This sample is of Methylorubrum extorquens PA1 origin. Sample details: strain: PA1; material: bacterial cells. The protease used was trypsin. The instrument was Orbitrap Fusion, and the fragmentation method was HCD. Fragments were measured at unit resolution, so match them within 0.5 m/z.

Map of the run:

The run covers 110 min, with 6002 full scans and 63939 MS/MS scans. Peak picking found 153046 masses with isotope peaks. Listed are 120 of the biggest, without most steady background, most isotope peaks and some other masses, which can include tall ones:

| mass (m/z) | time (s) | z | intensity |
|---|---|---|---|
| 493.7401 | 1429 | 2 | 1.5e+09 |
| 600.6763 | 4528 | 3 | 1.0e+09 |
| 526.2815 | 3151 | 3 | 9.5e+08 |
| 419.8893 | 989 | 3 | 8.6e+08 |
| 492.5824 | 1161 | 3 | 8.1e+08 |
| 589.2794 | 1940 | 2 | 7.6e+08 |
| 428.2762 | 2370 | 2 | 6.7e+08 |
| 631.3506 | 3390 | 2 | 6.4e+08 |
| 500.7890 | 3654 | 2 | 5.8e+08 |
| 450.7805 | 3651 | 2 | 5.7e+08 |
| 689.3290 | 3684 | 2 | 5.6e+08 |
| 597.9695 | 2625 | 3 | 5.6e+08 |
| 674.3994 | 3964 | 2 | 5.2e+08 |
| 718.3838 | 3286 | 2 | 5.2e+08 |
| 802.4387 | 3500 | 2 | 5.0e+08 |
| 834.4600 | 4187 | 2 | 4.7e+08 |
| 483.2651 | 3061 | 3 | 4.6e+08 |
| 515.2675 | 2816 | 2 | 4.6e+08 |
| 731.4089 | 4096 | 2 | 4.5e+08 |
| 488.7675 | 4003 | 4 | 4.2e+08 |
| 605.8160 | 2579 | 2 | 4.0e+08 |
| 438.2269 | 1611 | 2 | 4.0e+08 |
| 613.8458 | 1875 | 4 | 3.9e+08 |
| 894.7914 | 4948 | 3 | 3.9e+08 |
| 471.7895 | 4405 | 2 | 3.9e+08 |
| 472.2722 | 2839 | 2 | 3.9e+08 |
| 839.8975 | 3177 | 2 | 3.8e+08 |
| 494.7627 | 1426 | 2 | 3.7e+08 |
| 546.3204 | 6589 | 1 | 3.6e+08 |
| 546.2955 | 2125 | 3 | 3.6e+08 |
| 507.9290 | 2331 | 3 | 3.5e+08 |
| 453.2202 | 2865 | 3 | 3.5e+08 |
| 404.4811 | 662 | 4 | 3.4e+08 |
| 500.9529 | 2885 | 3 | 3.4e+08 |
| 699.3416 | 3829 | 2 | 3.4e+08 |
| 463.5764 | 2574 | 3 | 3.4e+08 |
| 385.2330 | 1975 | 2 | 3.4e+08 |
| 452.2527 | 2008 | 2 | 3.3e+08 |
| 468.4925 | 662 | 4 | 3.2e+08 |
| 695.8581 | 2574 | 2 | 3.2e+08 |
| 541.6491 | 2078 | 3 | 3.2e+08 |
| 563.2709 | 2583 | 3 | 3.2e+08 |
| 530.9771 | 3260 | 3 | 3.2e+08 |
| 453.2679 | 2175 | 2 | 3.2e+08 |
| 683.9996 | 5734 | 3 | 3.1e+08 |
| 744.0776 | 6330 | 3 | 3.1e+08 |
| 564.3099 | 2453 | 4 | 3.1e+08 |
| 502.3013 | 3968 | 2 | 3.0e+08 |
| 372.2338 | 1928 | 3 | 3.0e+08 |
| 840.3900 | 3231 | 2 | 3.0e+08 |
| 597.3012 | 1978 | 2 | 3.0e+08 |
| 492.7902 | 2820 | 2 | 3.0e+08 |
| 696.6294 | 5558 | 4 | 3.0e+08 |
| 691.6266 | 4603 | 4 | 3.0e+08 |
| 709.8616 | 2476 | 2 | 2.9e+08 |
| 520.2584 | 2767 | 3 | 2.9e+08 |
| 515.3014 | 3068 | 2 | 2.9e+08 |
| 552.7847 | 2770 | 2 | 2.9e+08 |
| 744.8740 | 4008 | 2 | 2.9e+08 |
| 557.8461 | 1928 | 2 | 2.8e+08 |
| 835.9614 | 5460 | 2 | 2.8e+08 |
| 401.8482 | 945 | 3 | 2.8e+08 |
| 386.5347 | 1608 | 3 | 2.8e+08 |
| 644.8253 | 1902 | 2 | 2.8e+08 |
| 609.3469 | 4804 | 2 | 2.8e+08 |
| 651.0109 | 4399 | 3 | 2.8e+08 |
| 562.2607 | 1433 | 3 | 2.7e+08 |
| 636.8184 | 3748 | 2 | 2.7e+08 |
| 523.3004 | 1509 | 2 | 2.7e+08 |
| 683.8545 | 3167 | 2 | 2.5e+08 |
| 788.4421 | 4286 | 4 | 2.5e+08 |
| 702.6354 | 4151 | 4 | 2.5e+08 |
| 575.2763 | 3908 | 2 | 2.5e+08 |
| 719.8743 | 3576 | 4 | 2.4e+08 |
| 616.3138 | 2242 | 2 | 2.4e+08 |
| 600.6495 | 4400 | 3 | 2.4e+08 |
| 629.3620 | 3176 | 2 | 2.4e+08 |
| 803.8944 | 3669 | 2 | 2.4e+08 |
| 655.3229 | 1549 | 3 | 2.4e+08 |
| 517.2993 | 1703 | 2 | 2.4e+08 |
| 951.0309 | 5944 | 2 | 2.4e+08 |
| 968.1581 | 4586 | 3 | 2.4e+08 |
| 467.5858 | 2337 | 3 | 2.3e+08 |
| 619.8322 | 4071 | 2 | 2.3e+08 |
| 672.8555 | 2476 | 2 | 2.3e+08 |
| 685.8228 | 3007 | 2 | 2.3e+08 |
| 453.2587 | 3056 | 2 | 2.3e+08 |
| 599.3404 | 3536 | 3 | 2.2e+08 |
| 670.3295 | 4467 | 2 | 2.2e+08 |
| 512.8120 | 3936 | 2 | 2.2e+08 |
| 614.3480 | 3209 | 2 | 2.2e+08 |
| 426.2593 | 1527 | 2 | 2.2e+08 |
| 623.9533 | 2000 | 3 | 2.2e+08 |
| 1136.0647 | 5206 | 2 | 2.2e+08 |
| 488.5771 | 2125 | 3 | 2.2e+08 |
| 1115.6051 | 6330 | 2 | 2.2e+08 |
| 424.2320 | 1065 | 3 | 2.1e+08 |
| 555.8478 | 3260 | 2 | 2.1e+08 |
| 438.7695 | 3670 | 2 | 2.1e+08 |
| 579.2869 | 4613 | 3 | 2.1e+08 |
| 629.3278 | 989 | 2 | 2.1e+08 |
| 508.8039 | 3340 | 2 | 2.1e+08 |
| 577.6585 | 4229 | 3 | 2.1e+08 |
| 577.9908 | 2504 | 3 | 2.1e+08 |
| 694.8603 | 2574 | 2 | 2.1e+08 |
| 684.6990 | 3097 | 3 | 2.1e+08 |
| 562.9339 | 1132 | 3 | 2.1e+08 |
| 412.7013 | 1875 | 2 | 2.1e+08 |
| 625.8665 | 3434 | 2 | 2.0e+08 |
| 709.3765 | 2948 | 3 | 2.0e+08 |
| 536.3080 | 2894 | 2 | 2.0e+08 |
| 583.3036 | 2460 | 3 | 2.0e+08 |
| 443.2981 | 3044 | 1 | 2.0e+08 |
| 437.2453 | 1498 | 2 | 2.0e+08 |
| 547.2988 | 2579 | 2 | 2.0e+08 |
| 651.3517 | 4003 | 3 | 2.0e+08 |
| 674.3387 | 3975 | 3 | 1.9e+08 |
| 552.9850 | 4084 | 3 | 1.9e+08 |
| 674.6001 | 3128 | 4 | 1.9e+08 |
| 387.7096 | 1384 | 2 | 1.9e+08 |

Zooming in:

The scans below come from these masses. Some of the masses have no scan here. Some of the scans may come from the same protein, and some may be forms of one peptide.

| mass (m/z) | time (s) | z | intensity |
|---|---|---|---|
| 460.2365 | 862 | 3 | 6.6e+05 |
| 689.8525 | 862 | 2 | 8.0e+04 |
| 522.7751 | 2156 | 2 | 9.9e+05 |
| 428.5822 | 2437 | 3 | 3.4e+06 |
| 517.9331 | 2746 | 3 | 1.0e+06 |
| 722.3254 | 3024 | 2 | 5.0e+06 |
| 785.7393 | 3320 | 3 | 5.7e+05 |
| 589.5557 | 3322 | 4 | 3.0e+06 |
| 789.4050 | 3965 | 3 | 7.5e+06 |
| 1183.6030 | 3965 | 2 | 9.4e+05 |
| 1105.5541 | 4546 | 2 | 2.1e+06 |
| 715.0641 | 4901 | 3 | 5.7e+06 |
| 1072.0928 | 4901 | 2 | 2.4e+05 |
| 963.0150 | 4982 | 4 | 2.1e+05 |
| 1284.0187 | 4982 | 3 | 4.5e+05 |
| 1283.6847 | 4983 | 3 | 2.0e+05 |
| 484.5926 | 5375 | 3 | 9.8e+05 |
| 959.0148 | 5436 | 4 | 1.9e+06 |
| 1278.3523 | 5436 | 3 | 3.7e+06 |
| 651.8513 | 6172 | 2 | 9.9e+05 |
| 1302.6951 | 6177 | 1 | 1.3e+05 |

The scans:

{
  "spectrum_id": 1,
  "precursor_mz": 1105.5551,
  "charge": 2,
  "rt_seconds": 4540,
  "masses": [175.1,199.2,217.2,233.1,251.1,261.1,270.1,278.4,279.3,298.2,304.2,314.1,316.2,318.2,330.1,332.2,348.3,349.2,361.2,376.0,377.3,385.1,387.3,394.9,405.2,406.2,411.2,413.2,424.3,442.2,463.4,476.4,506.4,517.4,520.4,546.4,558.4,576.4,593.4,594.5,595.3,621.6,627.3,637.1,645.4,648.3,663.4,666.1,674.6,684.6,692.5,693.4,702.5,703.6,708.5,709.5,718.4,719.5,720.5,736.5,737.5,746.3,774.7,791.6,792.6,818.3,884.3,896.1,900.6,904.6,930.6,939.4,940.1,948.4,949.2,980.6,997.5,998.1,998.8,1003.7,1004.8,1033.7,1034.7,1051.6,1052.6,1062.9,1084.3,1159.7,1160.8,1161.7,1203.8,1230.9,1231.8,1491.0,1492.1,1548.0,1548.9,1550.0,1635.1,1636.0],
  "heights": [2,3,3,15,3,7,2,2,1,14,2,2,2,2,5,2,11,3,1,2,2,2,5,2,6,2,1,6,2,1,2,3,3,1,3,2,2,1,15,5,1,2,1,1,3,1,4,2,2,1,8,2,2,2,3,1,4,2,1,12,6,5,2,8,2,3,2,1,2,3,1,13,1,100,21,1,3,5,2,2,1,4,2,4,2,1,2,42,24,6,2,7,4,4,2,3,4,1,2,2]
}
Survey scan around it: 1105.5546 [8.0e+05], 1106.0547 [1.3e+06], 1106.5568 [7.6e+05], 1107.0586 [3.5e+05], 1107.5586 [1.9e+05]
Peak identities: y3 +TER (405.2), y4 +T (506.4), y5 +S (593.4), y7 +VV (791.6), y8 +I (904.6), y11 +PGT (1159.7), y12 +A (1230.9), y15 +GPY (1548.0), y16 +S (1635.1), y16^2 (818.3), y18^2 +PY (948.4), y19^2 +V (997.5), b2 +DT (217.2), b3 +V (316.2), b4 +P (413.2), b6 +YS (663.4), b10 (1051.6), y3-H2O (387.3), y18-H2O^2 (939.4), b2-H2O (199.2), b3-H2O (298.2), b6-H2O (645.4), b7-H2O (702.5), b10-H2O (1033.7), y3+i (406.2), y5+i (594.5), y7+i (792.6), b10-H2O+i (1034.7), b10+i (1052.6), y11+i (1160.8), y12+i (1231.8), y15+i (1548.9), y16+i (1636.0)
Peptide call: DTVPYSGPYAPGTIVVSTTER [0.99]

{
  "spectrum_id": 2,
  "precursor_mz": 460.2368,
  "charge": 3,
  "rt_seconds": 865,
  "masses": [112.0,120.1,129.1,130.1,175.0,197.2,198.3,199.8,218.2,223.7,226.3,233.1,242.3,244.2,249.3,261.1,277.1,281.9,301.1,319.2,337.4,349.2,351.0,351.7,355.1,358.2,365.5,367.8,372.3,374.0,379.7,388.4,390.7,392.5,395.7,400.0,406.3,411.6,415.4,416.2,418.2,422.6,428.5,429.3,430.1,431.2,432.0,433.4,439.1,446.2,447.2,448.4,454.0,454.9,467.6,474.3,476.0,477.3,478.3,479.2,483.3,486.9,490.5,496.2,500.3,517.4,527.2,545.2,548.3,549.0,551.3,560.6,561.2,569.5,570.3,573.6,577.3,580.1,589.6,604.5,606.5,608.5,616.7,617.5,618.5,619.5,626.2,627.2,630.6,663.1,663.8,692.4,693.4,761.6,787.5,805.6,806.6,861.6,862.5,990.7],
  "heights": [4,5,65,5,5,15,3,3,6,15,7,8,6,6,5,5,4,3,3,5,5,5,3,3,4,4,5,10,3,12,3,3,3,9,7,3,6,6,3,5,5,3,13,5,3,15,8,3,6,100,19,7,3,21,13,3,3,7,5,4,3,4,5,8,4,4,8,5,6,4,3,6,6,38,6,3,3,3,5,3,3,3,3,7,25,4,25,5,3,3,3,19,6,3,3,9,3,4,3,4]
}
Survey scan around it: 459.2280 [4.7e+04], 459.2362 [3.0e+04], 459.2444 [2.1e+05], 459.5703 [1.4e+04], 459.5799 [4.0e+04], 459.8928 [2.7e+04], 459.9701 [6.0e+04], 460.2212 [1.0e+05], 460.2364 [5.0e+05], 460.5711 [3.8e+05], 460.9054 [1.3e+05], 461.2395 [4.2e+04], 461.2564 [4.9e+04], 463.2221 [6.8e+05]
Peak identities: y3 +SSR (349.2), y4 +P (446.2), y4^2 (223.7), y5 +D (561.2), y8^2 +DKG (431.2), y10^2 +FE (569.5), y11^2 +I (626.2), b2 +KI (242.3), b6 (761.6), b8^2 +GD (467.6), y7^2 or y10-H2O^3 (374.0), immonium F (120.1), y4+i (447.2)
Peptide call: KIFEDKGDPSSR [0.99]

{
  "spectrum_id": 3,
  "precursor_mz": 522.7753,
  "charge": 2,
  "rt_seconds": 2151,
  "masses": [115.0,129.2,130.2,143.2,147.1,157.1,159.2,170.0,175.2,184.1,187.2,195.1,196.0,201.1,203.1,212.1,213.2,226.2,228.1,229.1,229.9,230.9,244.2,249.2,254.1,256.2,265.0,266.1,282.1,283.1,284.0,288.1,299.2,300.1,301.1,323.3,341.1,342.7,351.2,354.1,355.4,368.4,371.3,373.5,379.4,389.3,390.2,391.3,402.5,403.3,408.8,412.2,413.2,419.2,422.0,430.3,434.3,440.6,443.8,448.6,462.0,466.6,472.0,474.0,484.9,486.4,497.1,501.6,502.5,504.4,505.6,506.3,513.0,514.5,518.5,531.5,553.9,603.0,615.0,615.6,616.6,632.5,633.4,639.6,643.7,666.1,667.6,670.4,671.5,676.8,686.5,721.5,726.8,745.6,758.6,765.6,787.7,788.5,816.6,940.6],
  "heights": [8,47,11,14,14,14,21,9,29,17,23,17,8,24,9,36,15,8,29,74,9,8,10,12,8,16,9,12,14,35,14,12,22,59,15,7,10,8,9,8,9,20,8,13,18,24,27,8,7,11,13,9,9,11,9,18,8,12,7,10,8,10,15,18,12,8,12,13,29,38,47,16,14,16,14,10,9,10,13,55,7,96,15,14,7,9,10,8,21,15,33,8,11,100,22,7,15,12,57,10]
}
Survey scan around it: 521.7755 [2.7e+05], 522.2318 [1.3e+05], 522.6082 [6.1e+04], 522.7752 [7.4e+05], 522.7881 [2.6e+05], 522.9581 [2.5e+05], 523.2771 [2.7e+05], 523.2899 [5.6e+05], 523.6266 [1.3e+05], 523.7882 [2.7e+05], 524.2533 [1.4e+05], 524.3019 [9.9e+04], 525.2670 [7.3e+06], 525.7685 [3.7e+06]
Peak identities: y1 +R (175.2), y3 +TL (389.3), y4 +D (504.4), y5 +Q (632.5), y6 +L (745.6), y6^2 (373.5), y7 +A (816.6), y7^2 (408.8), b2 +NN (229.1), b3 +A (300.1), b4 +L (413.2), y3-H2O (371.3), y4-H2O (486.4), b2-NH3 (212.1), b3-H2O (282.1), b3-NH3 (283.1), a2 (201.1), y5+i (633.4)
Peptide call: NNALQDTLR [0.99]

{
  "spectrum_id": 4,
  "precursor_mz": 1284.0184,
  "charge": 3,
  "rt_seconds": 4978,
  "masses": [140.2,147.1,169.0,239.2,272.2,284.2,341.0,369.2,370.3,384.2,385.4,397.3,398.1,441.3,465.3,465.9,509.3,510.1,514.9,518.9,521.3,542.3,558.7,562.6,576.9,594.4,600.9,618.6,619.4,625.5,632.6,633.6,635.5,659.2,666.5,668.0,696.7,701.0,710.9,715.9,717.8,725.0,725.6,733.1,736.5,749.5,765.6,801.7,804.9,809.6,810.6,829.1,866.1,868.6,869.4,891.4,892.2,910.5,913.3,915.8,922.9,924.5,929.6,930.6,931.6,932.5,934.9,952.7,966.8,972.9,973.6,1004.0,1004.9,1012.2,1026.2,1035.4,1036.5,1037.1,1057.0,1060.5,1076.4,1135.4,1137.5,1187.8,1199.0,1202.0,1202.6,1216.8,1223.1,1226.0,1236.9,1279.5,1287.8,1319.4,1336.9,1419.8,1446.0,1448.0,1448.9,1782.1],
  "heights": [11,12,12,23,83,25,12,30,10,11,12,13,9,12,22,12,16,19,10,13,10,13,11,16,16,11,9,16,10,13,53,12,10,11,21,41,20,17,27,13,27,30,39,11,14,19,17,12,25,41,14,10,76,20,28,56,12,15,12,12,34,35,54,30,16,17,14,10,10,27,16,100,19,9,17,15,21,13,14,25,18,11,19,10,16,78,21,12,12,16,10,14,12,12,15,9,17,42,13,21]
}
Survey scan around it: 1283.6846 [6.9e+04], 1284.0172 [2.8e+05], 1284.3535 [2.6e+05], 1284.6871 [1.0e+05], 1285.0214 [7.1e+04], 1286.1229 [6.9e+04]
Peak identities: y2 +PR (272.2), y3 +I (385.4), y8 (929.6), y8^2 (465.3), y9^2 +V (514.9), y11 +ST (1216.8), y12 +A (1287.8), y13^2 +L (701.0), y14^2 +P (749.5), y17^2 +PAD (891.4), y20^2 +PGA (1004.0), y21^2 +I (1060.5), y24^2 +PAD (1202.0), b7 (809.6), b12^2 (632.6), b13^2 +A (668.0), b14 +L (1448.0), b17^2 +PAD (866.1), b18^2 +I (922.9), b21^2 +PGA (1035.4), b2-NH3 (239.2), b21-H2O^2 (1026.2), b7+i (810.6), y8+i (930.6), b14+i (1448.9)
Peptide call: VRPQNTLPTANAALPADIPGAPADPLASTVPQM[+15.9949]TAIPR with an M+1 precursor [0.85]

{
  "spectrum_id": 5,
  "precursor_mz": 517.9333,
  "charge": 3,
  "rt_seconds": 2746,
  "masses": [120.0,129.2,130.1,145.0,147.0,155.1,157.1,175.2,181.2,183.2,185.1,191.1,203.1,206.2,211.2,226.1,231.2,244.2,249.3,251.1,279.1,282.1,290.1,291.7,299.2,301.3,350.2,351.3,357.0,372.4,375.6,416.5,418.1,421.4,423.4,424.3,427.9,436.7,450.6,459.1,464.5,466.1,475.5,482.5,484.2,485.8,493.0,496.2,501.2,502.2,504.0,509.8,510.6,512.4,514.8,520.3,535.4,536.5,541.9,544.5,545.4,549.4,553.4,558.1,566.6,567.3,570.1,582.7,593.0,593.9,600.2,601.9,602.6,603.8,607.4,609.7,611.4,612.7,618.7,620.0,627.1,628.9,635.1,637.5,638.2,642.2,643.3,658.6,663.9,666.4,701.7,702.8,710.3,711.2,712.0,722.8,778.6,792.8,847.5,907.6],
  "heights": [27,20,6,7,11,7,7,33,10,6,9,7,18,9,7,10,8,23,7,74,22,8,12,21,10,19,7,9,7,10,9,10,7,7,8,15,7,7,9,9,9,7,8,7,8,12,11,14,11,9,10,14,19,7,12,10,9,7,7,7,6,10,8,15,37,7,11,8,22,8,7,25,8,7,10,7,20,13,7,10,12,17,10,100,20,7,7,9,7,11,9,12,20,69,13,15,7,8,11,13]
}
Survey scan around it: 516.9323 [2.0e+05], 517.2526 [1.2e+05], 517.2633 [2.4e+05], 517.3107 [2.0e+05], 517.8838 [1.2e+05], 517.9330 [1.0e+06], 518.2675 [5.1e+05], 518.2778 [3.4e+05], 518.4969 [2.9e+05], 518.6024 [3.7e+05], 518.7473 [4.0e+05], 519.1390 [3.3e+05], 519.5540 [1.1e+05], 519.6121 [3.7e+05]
Peak identities: y1 +R (175.2), y4 +ALH (496.2), y5 +D (611.4), y6 +V (710.3), y7 +H (847.5), y7^2 (424.3), y9^2 +GN (509.8), y10^2 +L (566.6), y11^2 +A (601.9), y12^2 +A (637.5), y13^2 +F (711.2), b2 +MF (279.1), b3 +A (350.2), a2 (251.1), immonium F (120.0)
Peptide call: MFAALGNHVDALHR [0.99]

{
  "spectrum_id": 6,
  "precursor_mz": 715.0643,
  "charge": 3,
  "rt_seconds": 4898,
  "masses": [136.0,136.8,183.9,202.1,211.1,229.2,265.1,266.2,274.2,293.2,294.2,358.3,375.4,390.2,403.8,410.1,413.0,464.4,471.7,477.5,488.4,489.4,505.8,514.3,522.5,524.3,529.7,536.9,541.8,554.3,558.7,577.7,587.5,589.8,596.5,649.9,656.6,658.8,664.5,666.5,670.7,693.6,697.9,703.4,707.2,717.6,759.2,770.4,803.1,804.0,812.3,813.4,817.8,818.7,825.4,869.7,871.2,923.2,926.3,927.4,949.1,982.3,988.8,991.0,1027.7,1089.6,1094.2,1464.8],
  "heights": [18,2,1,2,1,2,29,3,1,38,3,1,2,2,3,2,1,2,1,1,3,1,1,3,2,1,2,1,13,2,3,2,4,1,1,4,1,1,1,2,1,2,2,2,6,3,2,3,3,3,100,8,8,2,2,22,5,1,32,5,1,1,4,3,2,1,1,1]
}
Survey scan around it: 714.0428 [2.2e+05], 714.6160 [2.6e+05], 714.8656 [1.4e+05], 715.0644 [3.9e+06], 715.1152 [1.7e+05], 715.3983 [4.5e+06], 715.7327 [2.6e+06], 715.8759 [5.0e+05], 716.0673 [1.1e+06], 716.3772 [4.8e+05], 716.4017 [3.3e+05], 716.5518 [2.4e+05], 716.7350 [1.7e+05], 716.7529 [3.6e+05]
Peak identities: y3 +TVR (375.4), y4 +L (488.4), y5 +V (587.5), y7 +TE (817.8), y9 +PL (1027.7), y9^2 (514.3), y12^2 +TRQ (707.2), y14^2 +PL (812.3), y14^3 (541.8), y15^2 +D (869.7), y16^2 +I (926.3), b2 +YE (293.2), b8 (988.8), b9^2 +Q (558.7), y14-H2O^2 (803.1), a2 (265.1), immonium Y (136.0), y4+i (489.4), y7+i (818.7)
Peptide call: YEIDPLTRQPLTEVLTVR [0.99]

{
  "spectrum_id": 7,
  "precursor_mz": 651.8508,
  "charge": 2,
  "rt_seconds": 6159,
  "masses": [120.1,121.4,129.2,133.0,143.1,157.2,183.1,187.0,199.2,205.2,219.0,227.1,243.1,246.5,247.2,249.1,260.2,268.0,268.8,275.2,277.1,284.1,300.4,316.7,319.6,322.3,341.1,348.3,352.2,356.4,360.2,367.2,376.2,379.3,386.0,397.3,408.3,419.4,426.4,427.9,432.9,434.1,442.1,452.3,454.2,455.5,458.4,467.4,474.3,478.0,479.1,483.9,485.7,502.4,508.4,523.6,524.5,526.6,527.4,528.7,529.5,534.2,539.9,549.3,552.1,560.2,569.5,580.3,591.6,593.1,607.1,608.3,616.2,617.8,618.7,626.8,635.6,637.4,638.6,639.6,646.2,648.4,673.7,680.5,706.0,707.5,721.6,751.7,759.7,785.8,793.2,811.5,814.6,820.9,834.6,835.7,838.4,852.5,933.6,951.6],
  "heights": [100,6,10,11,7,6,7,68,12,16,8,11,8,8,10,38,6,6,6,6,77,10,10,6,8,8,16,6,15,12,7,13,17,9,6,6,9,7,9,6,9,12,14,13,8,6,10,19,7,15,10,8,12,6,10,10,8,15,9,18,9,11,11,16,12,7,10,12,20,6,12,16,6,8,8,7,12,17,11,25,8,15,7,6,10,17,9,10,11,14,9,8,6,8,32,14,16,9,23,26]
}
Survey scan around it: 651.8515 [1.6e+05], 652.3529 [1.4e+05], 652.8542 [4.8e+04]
Peak identities: y2 +EG (205.2), y3 +F (352.2), b2 +IL (227.1), b3 +G (284.1), b7 (680.5), b8 +A (751.7), b9 +T (852.5), b10 +V (951.6), b6-H2O (549.3), b9-H2O (834.6), b10-H2O (933.6), a2 (199.2), immonium F (120.1), b9-H2O+i (835.7)
Peptide call: ILGPGEIATVFEG [0.85]

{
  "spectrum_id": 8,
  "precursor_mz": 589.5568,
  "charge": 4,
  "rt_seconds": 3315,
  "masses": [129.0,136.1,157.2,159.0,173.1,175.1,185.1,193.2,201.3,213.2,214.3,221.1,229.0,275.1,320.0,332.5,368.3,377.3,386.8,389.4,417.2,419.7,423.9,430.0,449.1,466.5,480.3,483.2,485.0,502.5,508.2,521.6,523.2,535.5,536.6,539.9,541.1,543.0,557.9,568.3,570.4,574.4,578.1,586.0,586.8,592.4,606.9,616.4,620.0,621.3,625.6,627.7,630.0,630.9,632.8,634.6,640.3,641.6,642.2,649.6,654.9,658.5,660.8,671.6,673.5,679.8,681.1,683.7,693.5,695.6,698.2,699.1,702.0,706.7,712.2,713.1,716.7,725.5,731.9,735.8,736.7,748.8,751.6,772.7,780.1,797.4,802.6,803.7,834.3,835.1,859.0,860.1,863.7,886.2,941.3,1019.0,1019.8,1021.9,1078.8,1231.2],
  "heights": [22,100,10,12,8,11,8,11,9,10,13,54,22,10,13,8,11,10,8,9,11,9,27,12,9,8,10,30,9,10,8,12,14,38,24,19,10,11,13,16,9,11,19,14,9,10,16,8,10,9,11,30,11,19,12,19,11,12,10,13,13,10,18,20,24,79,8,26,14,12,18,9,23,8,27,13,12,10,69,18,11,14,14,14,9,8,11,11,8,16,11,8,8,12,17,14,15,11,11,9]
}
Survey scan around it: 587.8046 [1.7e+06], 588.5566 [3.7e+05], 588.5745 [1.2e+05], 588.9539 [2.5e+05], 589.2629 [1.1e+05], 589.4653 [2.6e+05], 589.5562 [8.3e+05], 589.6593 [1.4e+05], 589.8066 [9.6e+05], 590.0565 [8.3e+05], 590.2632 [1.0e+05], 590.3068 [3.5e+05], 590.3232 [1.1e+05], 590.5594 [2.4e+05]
Peak identities: y4 (535.5), y5 +V (634.6), y7 +QT (863.7), y9 +GT (1021.9), y10 +G (1078.8), y12^2 +TW (683.7), y15^2 +PGF (834.3), y19^2 (1019.0), y19^3 (679.8), b2 +YG (221.1), b4 +VG (377.3), y20-H2O^3 (706.7), a2 (193.2), immonium Y (136.1)
Peptide call: YGVGVGRPGFTWGGTQTVTMKR [0.99]

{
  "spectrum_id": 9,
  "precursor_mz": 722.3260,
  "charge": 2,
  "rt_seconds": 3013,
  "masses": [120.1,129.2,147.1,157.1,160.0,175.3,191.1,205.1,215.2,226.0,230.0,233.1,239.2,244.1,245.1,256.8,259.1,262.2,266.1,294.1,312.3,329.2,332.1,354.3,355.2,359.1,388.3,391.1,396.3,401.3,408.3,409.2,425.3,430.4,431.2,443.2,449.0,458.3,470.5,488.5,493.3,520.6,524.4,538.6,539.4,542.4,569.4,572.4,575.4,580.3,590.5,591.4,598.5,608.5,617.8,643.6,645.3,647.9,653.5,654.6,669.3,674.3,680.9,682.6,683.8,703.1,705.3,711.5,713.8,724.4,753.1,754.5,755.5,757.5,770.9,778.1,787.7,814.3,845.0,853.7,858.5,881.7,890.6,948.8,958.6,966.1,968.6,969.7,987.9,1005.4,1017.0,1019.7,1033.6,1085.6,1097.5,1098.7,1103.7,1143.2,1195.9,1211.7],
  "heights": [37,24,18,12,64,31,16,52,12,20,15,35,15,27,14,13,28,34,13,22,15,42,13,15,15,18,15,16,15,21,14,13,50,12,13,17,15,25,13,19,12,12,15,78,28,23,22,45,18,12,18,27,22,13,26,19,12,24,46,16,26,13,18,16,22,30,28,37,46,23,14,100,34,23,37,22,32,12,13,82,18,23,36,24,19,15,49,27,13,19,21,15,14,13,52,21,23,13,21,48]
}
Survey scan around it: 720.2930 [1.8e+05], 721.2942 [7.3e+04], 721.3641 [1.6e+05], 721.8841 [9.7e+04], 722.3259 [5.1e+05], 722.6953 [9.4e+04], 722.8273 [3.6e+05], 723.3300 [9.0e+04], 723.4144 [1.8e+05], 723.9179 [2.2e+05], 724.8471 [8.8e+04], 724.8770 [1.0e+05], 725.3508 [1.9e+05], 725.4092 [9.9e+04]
Peak identities: y1 +R (175.3), y2 +S (262.2), y3 +Y (425.3), y4 +L (538.6), y5 +D (653.5), y6 +T (754.5), y7 +V (853.7), y8 +D (968.6), y9 +E (1097.5), y10 +N (1211.7), b2 +MT (233.1), b5 +NED (591.4), b9 (1019.7), y3-NH3 (408.3), b2-H2O (215.2), b3-H2O (329.2), b4-H2O (458.3), a2 (205.1), prec-H2O^2 (713.8), y4+i (539.4), y5+i (654.6), y6+i (755.5), y8+i (969.7)
Peptide call: MTNEDVTDLYSR [0.99]

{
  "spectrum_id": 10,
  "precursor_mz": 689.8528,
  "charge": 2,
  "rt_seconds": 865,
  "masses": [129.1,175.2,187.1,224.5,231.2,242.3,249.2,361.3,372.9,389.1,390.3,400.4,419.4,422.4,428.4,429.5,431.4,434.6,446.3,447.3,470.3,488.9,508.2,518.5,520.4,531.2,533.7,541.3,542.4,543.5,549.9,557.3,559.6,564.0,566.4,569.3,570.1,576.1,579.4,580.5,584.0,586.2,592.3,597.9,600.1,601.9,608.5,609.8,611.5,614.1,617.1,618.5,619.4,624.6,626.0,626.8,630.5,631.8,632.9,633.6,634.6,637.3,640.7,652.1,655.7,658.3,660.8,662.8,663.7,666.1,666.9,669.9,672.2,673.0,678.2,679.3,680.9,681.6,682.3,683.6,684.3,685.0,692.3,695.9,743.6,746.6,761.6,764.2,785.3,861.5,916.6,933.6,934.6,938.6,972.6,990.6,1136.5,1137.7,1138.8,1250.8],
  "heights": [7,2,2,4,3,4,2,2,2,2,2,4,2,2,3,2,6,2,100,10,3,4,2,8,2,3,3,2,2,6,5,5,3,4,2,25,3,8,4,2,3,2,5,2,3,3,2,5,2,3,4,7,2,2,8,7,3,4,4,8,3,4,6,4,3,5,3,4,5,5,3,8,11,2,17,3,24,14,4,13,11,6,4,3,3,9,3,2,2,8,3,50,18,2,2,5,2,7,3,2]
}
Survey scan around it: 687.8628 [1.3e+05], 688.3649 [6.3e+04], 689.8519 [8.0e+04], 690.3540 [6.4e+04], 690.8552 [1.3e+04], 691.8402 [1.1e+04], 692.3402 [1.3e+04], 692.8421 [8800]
Same neutral mass as scan 2, at another charge and at about the same time. The peaks in common include that scan's b2, b6, y4, y10^2 and y11^2.
Peak identities: y1 +R (175.2), y4 +PSS (446.3), y6 +GD (618.5), y7 +K (746.6), y8 +D (861.5), y9 +E (990.6), y10 +F (1137.7), y10^2 (569.3), y11^2 +I (626.0), b2 +KI (242.3), b4 +FE (518.5), b5 +D (633.6), b6 +K (761.6), b8 +GD (933.6), y4-H2O (428.4), y9-H2O (972.6), b2-H2O (224.5), b6-H2O (743.6), b8-NH3 (916.6), prec-H2O^2 (680.9), y4+i (447.3), y6+i (619.4), b5+i (634.6), b8+i (934.6), y10+i (1138.8)
Peptide call: KIFEDKGDPSSR [0.99]

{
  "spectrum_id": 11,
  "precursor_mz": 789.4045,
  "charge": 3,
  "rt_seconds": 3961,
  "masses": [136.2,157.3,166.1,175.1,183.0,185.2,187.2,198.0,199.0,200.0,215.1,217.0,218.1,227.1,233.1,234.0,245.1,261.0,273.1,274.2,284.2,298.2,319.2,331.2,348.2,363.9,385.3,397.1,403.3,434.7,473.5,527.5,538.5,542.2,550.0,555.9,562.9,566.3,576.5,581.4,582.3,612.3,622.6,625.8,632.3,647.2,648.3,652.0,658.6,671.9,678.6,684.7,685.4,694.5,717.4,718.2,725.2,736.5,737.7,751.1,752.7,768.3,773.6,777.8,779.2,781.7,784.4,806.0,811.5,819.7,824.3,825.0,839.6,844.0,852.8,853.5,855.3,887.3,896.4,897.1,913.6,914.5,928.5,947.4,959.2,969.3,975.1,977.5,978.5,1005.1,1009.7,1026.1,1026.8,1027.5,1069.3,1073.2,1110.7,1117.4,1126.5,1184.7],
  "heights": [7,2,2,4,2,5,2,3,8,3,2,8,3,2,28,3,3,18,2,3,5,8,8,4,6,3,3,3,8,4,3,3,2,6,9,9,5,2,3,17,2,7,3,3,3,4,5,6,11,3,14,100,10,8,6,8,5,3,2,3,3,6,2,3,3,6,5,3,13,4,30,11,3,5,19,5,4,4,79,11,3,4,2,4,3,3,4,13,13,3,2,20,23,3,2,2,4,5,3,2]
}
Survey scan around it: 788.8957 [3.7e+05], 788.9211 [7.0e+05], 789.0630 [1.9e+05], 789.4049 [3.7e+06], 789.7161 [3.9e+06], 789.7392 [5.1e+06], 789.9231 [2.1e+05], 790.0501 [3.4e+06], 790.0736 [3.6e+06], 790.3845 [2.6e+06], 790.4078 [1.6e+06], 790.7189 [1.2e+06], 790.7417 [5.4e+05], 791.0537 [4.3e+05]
Against scan 1, the neutral mass is about 156.10 Da heavier. Recurring here: scan 1's b2. Shifted by that mass, divided by the ion's charge: that scan's y7 to 947.4 (y8 here), y16^2 to 896.4 (y17^2 here), y18^2 to 1026.1 (y19^2 here).
Peak identities: y1 +R (175.1), y2 +R (331.2), y8 (947.4), y10^2 +TI (581.4), y12^2 +PG (658.6), y15^2 +PYA (824.3), y15^3 (550.0), y17^2 +SG (896.4), y18^2 +Y (977.5), y19^2 +P (1026.1), y19^3 (684.7), b2 +DT (217.0), b2-H2O (199.0), b3-H2O (298.2), y13-NH3^2 or y13-H2O^2 (685.4), y16^2 or b17^2 (852.8), immonium Y (136.2)
Peptide call: DTVPYSGPYAPGTIVVSTTERR [0.99]

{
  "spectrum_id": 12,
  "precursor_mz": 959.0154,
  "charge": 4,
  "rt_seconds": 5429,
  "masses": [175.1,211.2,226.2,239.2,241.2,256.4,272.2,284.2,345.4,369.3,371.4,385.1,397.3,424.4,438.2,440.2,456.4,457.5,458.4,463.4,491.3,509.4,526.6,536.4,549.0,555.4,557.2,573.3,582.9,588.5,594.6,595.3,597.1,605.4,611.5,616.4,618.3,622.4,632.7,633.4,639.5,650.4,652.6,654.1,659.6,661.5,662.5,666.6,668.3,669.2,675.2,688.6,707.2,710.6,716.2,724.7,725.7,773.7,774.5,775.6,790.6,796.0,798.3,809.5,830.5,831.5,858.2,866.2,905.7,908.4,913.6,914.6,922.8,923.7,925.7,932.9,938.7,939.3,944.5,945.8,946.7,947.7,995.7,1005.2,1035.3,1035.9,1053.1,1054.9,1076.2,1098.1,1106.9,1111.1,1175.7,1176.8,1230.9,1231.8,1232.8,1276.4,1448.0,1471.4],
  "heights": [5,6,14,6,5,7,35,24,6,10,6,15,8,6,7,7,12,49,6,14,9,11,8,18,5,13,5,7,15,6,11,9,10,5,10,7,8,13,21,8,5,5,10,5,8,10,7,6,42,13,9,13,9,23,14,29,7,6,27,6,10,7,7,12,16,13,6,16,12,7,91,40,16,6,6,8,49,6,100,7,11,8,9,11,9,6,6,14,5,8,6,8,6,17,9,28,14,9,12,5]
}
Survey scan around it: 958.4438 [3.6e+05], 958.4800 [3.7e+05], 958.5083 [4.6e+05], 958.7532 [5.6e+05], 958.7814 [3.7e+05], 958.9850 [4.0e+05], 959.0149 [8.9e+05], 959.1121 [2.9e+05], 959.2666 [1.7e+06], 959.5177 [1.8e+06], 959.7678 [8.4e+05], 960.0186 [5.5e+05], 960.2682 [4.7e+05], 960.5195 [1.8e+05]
Peak identities: y1 +R (175.1), y2 +P (272.2), y3 +I (385.1), y4 +A (456.4), y6 +MT (688.6), y8 +PQ (913.6), y8^2 (457.5), y20^2 (995.7), b2 +VR (256.4), b4^2 +PQ (241.2), b5 +N (595.3), b7 +TL (809.5), b11^2 (597.1), b12^2 +A (632.7), b13^2 +A (668.3), b14 +L (1448.0), b14^2 (724.7), b17^2 +PAD (866.2), b18^2 +I (922.8), b21^2 +PGA (1035.3), b24^2 +PAD (1176.8), y4-H2O (438.2), b2-NH3 (239.2), b4-H2O (463.4), b11-NH3 (1175.7), y8+i (914.6)
Peptide call: VRPQNTLPTANAALPADIPGAPADPLASTVPQMTAIPR [0.99]

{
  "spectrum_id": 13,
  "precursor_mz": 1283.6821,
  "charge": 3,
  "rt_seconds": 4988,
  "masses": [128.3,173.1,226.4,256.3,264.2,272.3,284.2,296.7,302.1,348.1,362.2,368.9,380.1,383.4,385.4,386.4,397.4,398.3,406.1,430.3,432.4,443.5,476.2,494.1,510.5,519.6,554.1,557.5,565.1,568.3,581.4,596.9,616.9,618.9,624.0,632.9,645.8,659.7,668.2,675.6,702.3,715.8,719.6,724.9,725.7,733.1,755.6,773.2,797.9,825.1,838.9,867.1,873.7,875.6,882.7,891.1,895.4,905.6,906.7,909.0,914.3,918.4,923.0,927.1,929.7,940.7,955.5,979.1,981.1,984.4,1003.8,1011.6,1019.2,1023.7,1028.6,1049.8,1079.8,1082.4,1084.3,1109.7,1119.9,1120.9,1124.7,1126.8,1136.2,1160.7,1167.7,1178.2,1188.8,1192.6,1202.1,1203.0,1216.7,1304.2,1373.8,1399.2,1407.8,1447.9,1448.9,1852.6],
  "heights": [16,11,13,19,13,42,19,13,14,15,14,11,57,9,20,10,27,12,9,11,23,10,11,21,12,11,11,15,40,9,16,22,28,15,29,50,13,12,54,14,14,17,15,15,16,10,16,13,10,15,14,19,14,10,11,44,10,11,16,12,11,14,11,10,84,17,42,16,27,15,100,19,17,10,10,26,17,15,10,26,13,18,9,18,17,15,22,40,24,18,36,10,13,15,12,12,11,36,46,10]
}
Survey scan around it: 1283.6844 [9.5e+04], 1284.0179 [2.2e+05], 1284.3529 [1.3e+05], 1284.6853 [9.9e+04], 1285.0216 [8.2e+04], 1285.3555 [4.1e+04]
Compared with scan 12, this peptide measures about 15.99 Da heavier. Shared peaks include scan 12's b2, b11^2, b13^2, b14, b14^2, y2 and y3. Moved by the same mass, divided by the ion's charge: that scan's y8 to 929.7, y20^2 to 1003.8.
Peak identities: y2 +PR (272.3), y3 +I (385.4), y5 +TA (557.5), y8 +PQM[+15.9949] (929.7), y9 +V (1028.6), y11 +ST (1216.7), y17^2 (891.1), y19^2 +GA (955.5), y20^2 +P (1003.8), y24^2 (1202.1), b2 +VR (256.3), b8 (906.7), b11^2 +TAN (596.9), b13^2 +AA (668.2), b14 +L (1447.9), b14^2 (724.9), b15^2 +P (773.2), y9-NH3 (1011.6), b11 or y24-H2O^2 (1192.6)
Peptide call: VRPQNTLPTANAALPADIPGAPADPLASTVPQM[+15.9949]TAIPR [0.90]

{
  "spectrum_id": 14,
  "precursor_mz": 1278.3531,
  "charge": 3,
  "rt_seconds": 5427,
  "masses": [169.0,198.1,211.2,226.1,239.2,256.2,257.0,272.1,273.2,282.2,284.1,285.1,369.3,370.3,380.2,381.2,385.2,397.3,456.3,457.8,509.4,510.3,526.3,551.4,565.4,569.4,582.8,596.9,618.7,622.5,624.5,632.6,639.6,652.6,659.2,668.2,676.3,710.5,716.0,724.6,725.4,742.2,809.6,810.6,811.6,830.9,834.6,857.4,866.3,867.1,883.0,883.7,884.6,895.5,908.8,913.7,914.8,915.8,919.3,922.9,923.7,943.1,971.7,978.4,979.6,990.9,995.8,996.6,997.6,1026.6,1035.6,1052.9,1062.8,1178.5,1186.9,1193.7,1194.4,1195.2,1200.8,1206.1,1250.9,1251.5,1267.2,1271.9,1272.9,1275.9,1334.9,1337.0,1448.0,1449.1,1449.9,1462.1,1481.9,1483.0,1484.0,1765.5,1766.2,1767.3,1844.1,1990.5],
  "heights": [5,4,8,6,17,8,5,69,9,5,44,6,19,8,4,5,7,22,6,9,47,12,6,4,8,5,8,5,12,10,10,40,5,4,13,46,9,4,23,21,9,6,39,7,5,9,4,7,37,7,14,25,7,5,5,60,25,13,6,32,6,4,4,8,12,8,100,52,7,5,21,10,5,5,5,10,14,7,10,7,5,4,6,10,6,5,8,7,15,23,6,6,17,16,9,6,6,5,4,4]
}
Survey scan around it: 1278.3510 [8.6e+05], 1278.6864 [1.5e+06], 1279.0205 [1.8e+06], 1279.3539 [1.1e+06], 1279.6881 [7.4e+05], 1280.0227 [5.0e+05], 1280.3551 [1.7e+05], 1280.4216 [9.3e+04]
The same neutral mass as scan 12, at another charge and at about the same time. The peaks in common include that scan's b14^2, b17^2, b18^2, b21^2, y2, y4, y8 and y20^2.
Peak identities: y2 +PR (272.1), y4 +AI (456.3), y8 (913.7), y11 +STV (1200.8), y12 +A (1271.9), y14 +PL (1481.9), y16^2 +AD (834.6), y17^2 +P (883.0), y20^2 +PGA (995.8), y24^2 (1193.7), b7 (809.6), b11^2 (596.9), b12^2 +A (632.6), b13 +A (1334.9), b13^2 (668.2), b14 +L (1448.0), b14^2 (724.6), b17^2 +PAD (866.3), b18 +I (1844.1), b18^2 (922.9), b21^2 +PGA (1035.6), b2-NH3 (239.2), a9 (979.6), b7+i (810.6), y8+i (914.8), y12+i (1272.9), y14+i (1483.0)
Peptide call: VRPQNTLPTANAALPADIPGAPADPLASTVPQMTAIPR [0.90]

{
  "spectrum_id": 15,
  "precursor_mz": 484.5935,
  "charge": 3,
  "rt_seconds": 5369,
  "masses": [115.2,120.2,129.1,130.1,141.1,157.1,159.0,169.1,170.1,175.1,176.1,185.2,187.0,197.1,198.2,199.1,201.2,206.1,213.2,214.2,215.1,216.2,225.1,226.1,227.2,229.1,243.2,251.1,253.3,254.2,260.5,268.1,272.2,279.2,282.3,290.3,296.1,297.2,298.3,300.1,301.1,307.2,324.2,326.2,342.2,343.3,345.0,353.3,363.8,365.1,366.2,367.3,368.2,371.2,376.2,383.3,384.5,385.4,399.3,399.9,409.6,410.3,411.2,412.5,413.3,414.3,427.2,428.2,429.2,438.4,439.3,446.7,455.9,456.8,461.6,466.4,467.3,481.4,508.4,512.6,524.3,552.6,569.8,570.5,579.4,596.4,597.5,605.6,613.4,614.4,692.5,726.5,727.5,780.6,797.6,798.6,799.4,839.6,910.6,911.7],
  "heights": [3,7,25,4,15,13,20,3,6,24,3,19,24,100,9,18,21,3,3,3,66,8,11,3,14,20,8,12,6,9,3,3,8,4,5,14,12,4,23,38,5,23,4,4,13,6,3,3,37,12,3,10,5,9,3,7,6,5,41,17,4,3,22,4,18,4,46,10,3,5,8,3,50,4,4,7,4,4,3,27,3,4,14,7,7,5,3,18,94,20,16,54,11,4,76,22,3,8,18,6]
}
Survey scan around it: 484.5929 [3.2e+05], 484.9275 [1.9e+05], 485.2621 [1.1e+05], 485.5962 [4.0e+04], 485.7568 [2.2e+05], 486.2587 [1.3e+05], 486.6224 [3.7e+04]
Peak identities: y1 +R (175.1), y2 +D (290.3), y3 +H (427.2), y4 +W (613.4), y4^2 (307.2), y6 +AL (797.6), y6^2 (399.3), y7 +L (910.6), y7^2 (455.9), y8^2 +L (512.6), y8^3 (342.2), y9^2 +D (569.8), y10^2 +A (605.6), b2 +EI (243.2), b7^2 (363.8), b8 +L (839.6), y1-H2O (157.1), a2 (215.1), b4-H2O or b8-H2O^2 (411.2), y5 or b7 (726.5), immonium W (159.0), y3+i (428.2), y4+i (614.4), y6+i (798.6), y7+i (911.7)
Peptide call: EIADLLALWHDR [0.99]

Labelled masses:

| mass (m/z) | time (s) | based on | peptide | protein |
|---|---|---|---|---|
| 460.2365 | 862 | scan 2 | KIFEDKGDPSSR | Magnesium transport protein CorA (A0A1S1P6U6) |
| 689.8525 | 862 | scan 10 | KIFEDKGDPSSR | Magnesium transport protein CorA (A0A1S1P6U6) |
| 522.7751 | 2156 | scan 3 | NNALQDTLR | Magnesium transport protein CorA (A0A1S1P6U6) |
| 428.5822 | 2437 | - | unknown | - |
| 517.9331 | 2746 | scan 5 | MFAALGNHVDALHR | Pseudouridine synthase (A0A1S1P911) |
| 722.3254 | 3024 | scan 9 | MTNEDVTDLYSR | L,D-transpeptidase (A0A2N9AQX6) |
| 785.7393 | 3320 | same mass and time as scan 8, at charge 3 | YGVGVGRPGFTWGGTQTVTMKR | L,D-transpeptidase (A0A2N9AQX6) |
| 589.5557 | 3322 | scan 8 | YGVGVGRPGFTWGGTQTVTMKR | L,D-transpeptidase (A0A2N9AQX6) |
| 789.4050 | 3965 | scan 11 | DTVPYSGPYAPGTIVVSTTERR | L,D-transpeptidase (A0A2N9AQX6) |
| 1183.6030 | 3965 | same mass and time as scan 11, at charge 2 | DTVPYSGPYAPGTIVVSTTERR | L,D-transpeptidase (A0A2N9AQX6) |
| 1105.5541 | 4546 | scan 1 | DTVPYSGPYAPGTIVVSTTER | L,D-transpeptidase (A0A2N9AQX6) |
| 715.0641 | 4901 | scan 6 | YEIDPLTRQPLTEVLTVR | L,D-transpeptidase (A0A2N9AQX6) |
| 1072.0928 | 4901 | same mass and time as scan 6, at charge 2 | YEIDPLTRQPLTEVLTVR | L,D-transpeptidase (A0A2N9AQX6) |
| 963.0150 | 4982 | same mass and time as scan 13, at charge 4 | VRPQNTLPTANAALPADIPGAPADPLASTVPQM[+15.9949]TAIPR | L,D-transpeptidase (A0A2N9AQX6) |
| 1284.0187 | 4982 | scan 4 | VRPQNTLPTANAALPADIPGAPADPLASTVPQM[+15.9949]TAIPR with an M+1 precursor | L,D-transpeptidase (A0A2N9AQX6) |
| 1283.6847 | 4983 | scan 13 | VRPQNTLPTANAALPADIPGAPADPLASTVPQM[+15.9949]TAIPR | L,D-transpeptidase (A0A2N9AQX6) |
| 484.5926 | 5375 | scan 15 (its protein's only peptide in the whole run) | EIADLLALWHDR | Heavy metal-dependent transcription regulator HmrR, putative copper efflux regulator CueR, MerR family (A0A2N9AQW6) (rests on one peptide) |
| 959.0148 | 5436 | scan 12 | VRPQNTLPTANAALPADIPGAPADPLASTVPQMTAIPR | L,D-transpeptidase (A0A2N9AQX6) |
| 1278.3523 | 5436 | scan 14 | VRPQNTLPTANAALPADIPGAPADPLASTVPQMTAIPR | L,D-transpeptidase (A0A2N9AQX6) |
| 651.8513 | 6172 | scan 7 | ILGPGEIATVFEG | Pseudouridine synthase (A0A1S1P911) |
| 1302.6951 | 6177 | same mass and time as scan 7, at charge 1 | ILGPGEIATVFEG | Pseudouridine synthase (A0A1S1P911) |

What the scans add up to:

- Scans 1, 4, 6, 8, 9, 11, 12, 13 and 14: 6 peptides of L,D-transpeptidase (KEC54_14920, A0A2N9AQX6, Methylorubrum extorquens). These scans cover residues 25-102, 115-136 and 200-211 of its 222 residues.
- Scans 2, 3 and 10: 2 peptides of Magnesium transport protein CorA (BK022_09005, A0A1S1P6U6, Methylorubrum extorquens). These scans cover residues 171-191 of its 334 residues.
- Scans 5 and 7: 2 peptides of Pseudouridine synthase (BK022_07760, A0A1S1P911, Methylorubrum extorquens). These scans cover residues 198-211 and 230-242 of its 242 residues.